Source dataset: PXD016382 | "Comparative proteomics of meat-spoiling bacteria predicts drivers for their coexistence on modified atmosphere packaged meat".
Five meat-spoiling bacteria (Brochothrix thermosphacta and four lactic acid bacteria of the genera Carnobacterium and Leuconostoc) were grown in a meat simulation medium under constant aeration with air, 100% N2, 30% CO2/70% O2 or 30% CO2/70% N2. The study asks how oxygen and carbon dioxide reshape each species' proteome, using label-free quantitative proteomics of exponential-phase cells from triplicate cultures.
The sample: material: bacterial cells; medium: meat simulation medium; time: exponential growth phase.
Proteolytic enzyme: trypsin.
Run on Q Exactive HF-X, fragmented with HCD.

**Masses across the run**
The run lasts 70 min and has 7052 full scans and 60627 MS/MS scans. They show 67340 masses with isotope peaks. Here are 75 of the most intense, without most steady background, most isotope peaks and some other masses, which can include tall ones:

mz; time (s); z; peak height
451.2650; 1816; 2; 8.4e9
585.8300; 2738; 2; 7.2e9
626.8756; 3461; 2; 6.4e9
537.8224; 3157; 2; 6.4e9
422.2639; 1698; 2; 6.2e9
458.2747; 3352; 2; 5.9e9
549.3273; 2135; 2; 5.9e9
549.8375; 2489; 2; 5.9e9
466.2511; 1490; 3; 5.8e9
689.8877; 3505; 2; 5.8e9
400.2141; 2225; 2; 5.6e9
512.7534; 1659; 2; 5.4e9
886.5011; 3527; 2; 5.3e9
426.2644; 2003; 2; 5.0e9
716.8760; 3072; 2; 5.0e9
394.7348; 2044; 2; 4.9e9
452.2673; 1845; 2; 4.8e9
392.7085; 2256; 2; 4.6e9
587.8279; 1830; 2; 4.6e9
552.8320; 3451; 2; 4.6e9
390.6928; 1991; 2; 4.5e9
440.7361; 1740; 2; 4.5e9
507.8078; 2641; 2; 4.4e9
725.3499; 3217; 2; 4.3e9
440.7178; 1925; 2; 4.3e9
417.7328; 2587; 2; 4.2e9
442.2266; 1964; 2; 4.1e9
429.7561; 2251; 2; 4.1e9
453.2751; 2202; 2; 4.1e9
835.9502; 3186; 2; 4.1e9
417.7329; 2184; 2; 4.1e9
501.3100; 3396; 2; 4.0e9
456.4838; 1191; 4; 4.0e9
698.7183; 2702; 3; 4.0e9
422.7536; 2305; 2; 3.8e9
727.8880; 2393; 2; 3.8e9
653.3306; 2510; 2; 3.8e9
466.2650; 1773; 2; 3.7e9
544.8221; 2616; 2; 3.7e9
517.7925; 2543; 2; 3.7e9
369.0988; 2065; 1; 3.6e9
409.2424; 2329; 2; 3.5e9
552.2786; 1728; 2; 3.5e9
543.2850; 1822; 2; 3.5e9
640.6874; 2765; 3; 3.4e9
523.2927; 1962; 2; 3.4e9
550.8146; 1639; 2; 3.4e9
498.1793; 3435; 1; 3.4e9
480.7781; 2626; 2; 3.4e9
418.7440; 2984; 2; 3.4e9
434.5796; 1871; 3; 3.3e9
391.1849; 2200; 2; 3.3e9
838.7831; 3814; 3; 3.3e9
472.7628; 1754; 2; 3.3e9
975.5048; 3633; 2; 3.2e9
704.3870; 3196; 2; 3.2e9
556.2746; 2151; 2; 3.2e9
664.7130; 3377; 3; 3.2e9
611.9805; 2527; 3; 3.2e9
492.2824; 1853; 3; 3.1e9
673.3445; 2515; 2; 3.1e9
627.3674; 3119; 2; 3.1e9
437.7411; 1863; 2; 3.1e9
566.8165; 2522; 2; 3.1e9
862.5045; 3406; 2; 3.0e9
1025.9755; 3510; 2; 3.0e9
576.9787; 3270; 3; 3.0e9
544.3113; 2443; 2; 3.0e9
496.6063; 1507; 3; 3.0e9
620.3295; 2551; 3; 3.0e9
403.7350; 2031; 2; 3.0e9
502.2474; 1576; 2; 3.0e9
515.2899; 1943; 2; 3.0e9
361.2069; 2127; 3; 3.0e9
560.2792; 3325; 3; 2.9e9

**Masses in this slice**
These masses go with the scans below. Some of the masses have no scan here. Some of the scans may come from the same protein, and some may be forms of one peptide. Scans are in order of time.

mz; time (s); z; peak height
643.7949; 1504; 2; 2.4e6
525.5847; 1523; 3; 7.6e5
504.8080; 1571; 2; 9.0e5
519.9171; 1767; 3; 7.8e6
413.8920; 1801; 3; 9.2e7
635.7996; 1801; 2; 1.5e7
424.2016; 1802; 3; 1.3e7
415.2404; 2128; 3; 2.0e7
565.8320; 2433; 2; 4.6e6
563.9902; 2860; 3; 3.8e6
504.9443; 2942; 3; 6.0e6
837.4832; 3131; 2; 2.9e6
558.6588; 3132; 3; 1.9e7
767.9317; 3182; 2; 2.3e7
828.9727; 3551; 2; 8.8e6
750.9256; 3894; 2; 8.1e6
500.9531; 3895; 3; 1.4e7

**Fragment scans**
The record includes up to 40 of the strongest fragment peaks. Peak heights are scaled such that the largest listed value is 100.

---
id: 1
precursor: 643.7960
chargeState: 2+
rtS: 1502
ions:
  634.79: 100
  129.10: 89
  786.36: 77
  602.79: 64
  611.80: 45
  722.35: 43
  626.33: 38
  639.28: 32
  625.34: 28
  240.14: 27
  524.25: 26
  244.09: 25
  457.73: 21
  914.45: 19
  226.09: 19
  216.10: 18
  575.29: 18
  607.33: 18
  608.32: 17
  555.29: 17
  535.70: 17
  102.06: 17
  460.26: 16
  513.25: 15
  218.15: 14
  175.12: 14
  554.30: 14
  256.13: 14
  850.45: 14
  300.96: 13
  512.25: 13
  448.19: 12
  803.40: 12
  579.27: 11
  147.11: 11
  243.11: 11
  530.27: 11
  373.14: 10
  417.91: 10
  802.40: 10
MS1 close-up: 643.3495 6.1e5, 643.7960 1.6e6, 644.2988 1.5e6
Peak labels: y1 175.12 | y4 524.25 | y5 639.28 | y6 786.36 | y7 914.45 | y7^2 457.73 | y9^2 579.27 | b2 244.09 | b3 373.14 | y4-CH4SO 460.26 | y5-CH4SO 575.29 | y6-CH4SO 722.35 | y7-CH4SO 850.45 | y8-H2O^2 513.25 | b2-H2O 226.09 | a1 102.06 | a2 216.10 | precursor-CH4SO^2 611.80 | precursor-H2O^2 634.79
Match: ENEKFDTM[Oxidation]TR, 99%

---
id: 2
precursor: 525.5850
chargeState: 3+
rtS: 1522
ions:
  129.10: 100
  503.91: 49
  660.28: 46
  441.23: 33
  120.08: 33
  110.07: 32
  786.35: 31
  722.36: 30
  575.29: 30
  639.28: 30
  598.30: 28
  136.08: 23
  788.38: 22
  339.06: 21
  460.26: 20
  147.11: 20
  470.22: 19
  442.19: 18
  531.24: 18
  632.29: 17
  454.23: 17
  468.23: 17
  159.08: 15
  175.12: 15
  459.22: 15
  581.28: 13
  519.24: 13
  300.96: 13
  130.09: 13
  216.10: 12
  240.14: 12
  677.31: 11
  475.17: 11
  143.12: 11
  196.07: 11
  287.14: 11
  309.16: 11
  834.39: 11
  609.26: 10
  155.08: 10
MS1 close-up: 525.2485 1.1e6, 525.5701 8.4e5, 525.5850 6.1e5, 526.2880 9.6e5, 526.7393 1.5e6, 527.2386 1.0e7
Peak labels: y1 175.12 | y5 639.28 | y6 786.35 | b4 531.24 | b5 660.28 | b6 788.38 | b7^2 468.23 | y4-CH4SO 460.26 | y5-CH4SO 575.29 | y6-CH4SO 722.36 | b7-H2O^2 459.22 | a5 632.29 | precursor-CH4SO^3 503.91 | precursor-H2O^3 519.24 | F immonium 120.08
Match: MRENEKFDTM[Oxidation]TR with an M+1 precursor, 65%

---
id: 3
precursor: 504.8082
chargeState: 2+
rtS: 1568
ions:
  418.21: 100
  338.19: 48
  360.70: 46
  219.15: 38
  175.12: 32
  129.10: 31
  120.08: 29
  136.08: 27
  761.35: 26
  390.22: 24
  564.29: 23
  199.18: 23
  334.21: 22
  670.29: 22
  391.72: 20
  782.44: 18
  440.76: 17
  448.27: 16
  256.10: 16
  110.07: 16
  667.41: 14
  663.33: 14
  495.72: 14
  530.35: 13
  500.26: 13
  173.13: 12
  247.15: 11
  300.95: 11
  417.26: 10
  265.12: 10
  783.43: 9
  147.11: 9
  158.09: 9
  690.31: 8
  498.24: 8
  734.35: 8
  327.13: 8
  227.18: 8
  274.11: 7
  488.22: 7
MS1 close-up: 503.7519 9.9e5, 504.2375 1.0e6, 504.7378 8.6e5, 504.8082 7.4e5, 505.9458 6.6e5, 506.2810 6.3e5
Peak labels: y1 147.11 | y3 417.26 | y4 530.35 | y5 667.41 | y5^2 334.21 | y6 782.44 | y6^2 391.72 | y7^2 448.27 | b2 227.18 | y1-H2O 129.10 | a2 199.18 | H immonium 110.07
Match: LLDHINRK, 99%

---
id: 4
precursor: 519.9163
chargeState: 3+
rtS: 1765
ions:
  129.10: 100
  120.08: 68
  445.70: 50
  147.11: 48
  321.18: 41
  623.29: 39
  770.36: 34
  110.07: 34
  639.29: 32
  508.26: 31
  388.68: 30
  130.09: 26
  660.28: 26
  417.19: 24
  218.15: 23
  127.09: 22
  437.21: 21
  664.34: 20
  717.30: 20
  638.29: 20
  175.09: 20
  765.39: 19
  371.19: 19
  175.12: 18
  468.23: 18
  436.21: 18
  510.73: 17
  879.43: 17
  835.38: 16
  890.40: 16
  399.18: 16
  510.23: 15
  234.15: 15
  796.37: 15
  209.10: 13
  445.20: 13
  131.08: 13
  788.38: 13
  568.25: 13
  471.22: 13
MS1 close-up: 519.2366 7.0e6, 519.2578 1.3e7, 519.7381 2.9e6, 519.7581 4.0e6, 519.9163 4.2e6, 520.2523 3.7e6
Peak labels: y1 175.12 | y4 508.26 | y5 623.29 | y6 770.36 | b3^2 209.10 | b5 660.28 | b6 788.38 | b7^2 468.23 | b3-H2O 399.18 | F immonium 120.08
Match: MRENEKFDTMTR, 99%

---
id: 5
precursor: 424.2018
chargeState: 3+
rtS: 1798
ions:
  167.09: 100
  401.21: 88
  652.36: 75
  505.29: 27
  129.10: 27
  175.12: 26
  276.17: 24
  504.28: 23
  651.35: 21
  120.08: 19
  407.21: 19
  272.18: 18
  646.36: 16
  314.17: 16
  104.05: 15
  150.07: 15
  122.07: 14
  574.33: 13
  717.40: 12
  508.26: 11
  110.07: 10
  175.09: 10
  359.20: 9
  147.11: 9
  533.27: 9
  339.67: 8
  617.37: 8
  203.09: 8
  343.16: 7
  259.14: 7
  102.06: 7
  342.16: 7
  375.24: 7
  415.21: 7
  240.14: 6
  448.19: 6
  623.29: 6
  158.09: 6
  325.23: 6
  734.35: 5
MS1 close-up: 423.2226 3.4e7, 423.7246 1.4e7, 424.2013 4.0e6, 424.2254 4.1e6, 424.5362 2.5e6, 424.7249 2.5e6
Relative to scan 1, this peptide measures about 15.99 Da lighter. Recurring here: that scan's y1. Moved by the same mass: that scan's y4 to 508.26, y5 to 623.29.
Peak labels: y1 175.12 | y2 276.17 | y3 407.21 | y4 508.26 | y5 623.29 | y1-NH3 158.09 | y2-NH3 259.14 | a1 102.06 | M immonium 104.05 | F immonium 120.08
Match: ENEKFDTMTR, 99%

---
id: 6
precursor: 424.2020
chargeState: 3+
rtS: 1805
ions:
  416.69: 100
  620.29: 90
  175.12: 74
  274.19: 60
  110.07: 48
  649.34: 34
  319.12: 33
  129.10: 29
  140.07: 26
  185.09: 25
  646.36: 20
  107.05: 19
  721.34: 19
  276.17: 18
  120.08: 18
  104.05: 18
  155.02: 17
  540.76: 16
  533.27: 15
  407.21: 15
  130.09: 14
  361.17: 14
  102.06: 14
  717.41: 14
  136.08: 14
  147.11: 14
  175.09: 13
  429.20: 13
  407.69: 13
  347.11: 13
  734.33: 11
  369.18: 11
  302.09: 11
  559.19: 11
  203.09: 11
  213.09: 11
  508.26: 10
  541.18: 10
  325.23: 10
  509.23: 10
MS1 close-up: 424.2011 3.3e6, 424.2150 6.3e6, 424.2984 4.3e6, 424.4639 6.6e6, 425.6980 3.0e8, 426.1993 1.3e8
Same precursor as scan 5 and at about the same time. The peaks in common include that scan's y1, y2, y3 and y4.
Peak labels: y1 175.12 | y2 276.17 | y3 407.21 | y4 508.26 | a1 102.06 | M immonium 104.05 | F immonium 120.08
Match: ENEKFDTMTR, 90%

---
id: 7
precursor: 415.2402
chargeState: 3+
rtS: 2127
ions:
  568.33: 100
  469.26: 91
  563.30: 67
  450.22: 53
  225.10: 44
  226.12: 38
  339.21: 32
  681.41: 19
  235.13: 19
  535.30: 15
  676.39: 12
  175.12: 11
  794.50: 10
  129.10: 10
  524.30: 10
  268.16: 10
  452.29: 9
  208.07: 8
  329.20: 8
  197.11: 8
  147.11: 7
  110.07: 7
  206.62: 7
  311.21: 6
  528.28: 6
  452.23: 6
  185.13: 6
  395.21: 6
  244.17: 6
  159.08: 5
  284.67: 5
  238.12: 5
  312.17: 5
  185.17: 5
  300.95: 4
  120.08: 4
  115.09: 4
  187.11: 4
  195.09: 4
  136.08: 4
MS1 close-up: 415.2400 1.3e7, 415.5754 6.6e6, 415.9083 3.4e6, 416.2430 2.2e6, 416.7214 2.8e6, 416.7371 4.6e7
Peak labels: y1 175.12 | y3 329.20 | y4^2 206.62 | y5 469.26 | y5^2 235.13 | y6 568.33 | y6^2 284.67 | y7 681.41 | y8 794.50 | b2 225.10 | b4 450.22 | b5 563.30 | b6 676.39 | b11^2 535.30 | y3-NH3 312.17 | y4-NH3 395.21 | y5-NH3 452.23 | a2 197.11 | internal PQ 226.12 | internal GT[Dehydrated]P 238.12 | internal PQI 339.21 | internal PQIL 452.29 | H immonium 110.07
Match: SHPQILVGT[Dehydrated]PGR, 90%

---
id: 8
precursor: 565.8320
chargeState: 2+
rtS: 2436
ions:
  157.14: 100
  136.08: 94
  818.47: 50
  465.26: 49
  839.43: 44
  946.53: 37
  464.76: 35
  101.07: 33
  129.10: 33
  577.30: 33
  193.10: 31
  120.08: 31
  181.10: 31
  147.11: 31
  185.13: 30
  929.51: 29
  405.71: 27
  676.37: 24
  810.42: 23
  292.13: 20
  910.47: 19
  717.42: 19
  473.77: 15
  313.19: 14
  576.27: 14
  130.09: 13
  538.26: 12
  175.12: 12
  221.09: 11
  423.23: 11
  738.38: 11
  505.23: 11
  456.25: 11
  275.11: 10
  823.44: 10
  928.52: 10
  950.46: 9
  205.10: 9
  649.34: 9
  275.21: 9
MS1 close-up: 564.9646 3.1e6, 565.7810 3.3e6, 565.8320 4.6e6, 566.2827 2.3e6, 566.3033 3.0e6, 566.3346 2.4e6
Peak labels: y1 147.11 | y2 275.21 | y6 717.42 | y7 818.47 | y8 946.53 | y8^2 473.77 | b2 185.13 | b3 313.19 | y1-H2O 129.10 | y1-NH3 130.09 | y8-H2O 928.52 | y8-NH3 929.51 | y8-H2O^2 464.76 | y8-NH3^2 465.26 | b8-NH3 839.43 | a2 157.14 | Q immonium 101.07
Match: AIQTAEELKK, 99%

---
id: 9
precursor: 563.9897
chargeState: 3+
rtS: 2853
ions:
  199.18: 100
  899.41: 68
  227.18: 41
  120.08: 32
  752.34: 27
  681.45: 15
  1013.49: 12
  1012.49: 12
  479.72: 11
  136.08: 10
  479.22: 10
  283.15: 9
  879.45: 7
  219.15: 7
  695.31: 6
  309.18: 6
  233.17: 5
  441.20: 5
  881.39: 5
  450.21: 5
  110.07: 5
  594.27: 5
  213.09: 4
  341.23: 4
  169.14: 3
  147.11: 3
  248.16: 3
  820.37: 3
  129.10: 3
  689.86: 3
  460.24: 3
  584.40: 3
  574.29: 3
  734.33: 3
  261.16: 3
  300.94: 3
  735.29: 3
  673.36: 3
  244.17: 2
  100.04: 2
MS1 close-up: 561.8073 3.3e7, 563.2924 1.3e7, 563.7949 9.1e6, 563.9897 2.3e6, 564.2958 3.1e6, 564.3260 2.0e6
Peak labels: y4^2 244.17 | y5 584.40 | y6 681.45 | y6^2 341.23 | b2-NH3 213.09 | b6-NH3 673.36 | F immonium 120.08
Match: QTLLFSATM[Oxidation]PPAIKR, 60%

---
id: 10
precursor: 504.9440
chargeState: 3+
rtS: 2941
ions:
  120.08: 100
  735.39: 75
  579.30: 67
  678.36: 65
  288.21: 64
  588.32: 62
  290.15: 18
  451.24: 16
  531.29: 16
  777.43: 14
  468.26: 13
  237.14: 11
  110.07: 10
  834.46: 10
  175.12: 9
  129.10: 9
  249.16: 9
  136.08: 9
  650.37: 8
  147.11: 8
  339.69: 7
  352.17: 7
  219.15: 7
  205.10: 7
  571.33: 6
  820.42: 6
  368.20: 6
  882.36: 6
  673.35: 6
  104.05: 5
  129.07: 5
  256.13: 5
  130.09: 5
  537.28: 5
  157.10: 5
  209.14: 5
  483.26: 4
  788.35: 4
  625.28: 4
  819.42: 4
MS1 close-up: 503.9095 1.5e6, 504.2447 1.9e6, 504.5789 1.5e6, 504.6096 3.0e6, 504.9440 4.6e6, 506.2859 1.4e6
Peak labels: y1 175.12 | y2 288.21 | y5 531.29 | y6 588.32 | y7 735.39 | y7^2 368.20 | y8 834.46 | b2 237.14 | b3 352.17 | b4 451.24 | b5 579.30 | b5^2 290.15 | b6 678.36 | b6^2 339.69 | b7 777.43 | a2 209.14 | a6 650.37 | internal GA 129.07 | internal FG 205.10 | H immonium 110.07 | F immonium 120.08
Match: HVDVQVVFGGADIR with an M+1 precursor, 99%

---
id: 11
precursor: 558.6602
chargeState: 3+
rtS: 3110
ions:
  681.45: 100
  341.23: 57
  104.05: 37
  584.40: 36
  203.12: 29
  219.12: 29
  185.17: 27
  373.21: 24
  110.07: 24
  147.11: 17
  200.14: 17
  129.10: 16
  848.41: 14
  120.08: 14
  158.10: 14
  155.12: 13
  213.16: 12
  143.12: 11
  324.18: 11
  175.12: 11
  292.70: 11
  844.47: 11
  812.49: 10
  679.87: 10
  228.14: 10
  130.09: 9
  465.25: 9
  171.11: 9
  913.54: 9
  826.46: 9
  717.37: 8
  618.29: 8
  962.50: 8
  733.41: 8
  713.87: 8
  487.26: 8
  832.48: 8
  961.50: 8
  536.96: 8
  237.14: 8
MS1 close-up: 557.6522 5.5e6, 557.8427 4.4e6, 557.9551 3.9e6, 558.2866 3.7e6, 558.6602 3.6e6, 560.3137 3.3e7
Peak labels: y1 175.12 | y5 584.40 | y5^2 292.70 | y6 681.45 | y6^2 341.23 | y7 812.49 | y8 913.54 | y3-NH3^2 200.14 | b8-H2O 844.47 | M immonium 104.05 | F immonium 120.08
Match: QTLLFSATMPPAIKR, 90%

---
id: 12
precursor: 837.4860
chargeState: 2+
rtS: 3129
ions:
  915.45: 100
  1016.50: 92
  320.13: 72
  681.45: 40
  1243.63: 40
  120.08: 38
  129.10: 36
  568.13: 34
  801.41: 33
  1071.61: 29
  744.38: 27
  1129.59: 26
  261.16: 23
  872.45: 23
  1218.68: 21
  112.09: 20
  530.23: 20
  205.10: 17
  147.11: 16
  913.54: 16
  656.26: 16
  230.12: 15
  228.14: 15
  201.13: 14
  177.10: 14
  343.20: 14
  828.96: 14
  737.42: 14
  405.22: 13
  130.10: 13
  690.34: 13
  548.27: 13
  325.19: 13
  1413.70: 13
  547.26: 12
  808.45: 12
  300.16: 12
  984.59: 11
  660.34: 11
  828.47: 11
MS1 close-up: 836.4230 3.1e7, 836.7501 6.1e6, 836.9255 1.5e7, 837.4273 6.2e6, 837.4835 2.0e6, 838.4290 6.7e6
Peak labels: y6 681.45 | y8 913.54 | y10 1071.61 | y11 1218.68 | b2 230.12 | b3 343.20 | b3-H2O 325.19 | precursor-H2O^2 828.47 | R-NH3 immonium 112.09 | F immonium 120.08
Match: QTLLFSATMPPAIKR, 90%

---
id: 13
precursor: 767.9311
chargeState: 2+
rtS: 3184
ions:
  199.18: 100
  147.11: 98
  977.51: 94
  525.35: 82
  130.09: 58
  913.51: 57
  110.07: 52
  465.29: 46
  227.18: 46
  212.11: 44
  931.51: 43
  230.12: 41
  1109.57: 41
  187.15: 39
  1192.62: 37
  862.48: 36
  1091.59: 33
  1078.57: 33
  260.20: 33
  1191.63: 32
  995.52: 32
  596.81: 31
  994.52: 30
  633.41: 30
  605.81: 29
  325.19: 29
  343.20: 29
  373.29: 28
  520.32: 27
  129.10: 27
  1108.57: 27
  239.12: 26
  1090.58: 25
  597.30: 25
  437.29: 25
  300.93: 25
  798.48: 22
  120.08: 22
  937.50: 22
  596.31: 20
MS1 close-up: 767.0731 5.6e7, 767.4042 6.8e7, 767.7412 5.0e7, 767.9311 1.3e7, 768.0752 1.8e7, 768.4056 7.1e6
Peak labels: y1 147.11 | y2 260.20 | y5 525.35 | y9 931.51 | y10 1078.57 | b2 230.12 | b3 343.20 | b8 862.48 | y1-H2O 129.10 | y1-NH3 130.09 | b2-H2O 212.11 | b3-H2O 325.19 | F immonium 120.08
Match: QTLLFSATM[Oxidation]PPAIK with an M+1 precursor, 99%

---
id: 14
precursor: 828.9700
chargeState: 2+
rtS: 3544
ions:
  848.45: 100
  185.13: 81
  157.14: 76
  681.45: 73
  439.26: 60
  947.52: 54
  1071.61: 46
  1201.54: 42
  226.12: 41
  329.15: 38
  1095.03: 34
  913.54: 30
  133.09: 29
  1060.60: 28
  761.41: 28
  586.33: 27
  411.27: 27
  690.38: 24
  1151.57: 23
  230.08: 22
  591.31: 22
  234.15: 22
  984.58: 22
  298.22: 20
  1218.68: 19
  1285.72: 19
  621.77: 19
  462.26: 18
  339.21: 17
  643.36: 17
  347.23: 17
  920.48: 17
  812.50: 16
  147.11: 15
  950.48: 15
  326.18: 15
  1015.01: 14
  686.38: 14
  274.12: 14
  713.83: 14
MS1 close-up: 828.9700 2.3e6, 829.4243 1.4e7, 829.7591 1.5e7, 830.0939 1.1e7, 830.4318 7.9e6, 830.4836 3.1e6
Against scan 12, this peptide measures about 17.03 Da lighter. Shared peaks include that scan's y6, y8, y10 and y11. Shifted by that mass: that scan's b3 to 326.18.
Peak labels: y6 681.45 | y7 812.50 | y8 913.54 | y9 984.58 | y10 1071.61 | y11 1218.68 | b3 326.18 | b4 439.26 | b5 586.33 | a4 411.27
Match: [Gln->pyro-Glu]-QTLLFSATMPPAIKR, 90%

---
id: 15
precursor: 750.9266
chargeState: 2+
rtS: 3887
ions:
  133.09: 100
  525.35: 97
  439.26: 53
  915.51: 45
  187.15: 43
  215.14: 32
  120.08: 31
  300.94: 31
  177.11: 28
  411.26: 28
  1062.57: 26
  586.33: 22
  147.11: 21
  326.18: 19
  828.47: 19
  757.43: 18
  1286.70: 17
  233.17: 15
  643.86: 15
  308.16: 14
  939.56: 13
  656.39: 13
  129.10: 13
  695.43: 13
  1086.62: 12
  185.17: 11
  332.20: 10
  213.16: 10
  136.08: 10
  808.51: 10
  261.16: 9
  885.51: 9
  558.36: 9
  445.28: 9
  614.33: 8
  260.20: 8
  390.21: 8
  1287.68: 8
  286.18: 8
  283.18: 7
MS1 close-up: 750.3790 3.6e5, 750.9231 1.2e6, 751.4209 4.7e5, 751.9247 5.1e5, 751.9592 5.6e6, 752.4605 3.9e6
Compared with scan 14, this peptide measures about 156.09 Da lighter. The peaks in common include that scan's b3, b4 and b5. Shifted by that mass: that scan's y8 to 757.43 (y7 here), y10 to 915.51 (y9 here), y11 to 1062.57 (y10 here).
Peak labels: y1 147.11 | y2 260.20 | y5 525.35 | y6 656.39 | y7 757.43 | y8 828.47 | y9 915.51 | y10 1062.57 | b3 326.18 | b4 439.26 | b5 586.33 | y1-H2O 129.10 | y4-NH3 411.26 | b3-H2O 308.16 | internal TL-CO 187.15 | internal TL 215.14 | internal LF-CO 233.17 | internal LF 261.16 | F immonium 120.08
Match: [Gln->pyro-Glu]-QTLLFSATMPPAIK, 90%

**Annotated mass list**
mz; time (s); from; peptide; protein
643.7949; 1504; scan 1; ENEKFDTM[Oxidation]TR; cshA
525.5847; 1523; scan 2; MRENEKFDTM[Oxidation]TR with an M+1 precursor (uncertain); cshA, if the peptide is right
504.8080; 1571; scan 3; LLDHINRK; cshA
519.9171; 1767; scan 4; MRENEKFDTMTR; cshA
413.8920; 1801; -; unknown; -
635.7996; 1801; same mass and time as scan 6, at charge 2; ENEKFDTMTR; cshA
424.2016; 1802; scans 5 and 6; ENEKFDTMTR; cshA
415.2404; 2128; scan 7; SHPQILVGT[Dehydrated]PGR; cshA
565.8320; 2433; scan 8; AIQTAEELKK; cshA
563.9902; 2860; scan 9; QTLLFSATM[Oxidation]PPAIKR (uncertain); cshA, if the peptide is right
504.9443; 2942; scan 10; HVDVQVVFGGADIR with an M+1 precursor; cshA
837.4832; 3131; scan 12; QTLLFSATMPPAIKR; cshA
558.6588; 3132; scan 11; QTLLFSATMPPAIKR; cshA
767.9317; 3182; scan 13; QTLLFSATM[Oxidation]PPAIK with an M+1 precursor; cshA
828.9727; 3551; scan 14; [Gln->pyro-Glu]-QTLLFSATMPPAIKR; cshA
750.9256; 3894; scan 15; [Gln->pyro-Glu]-QTLLFSATMPPAIK; cshA
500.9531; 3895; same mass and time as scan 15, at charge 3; [Gln->pyro-Glu]-QTLLFSATMPPAIK; cshA

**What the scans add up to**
- Scans 1, 3, 4, 5, 6, 7, 8, 10, 11, 12, 13, 14 and 15: 8 peptides of DEAD-box ATP-dependent RNA helicase CshA (cshA, A0AB35FXF3). These scans cover residues 82-91, 97-110, 118-137, 176-190 and 221-232 of its 542 residues. Scans 2 and 9 may belong here too.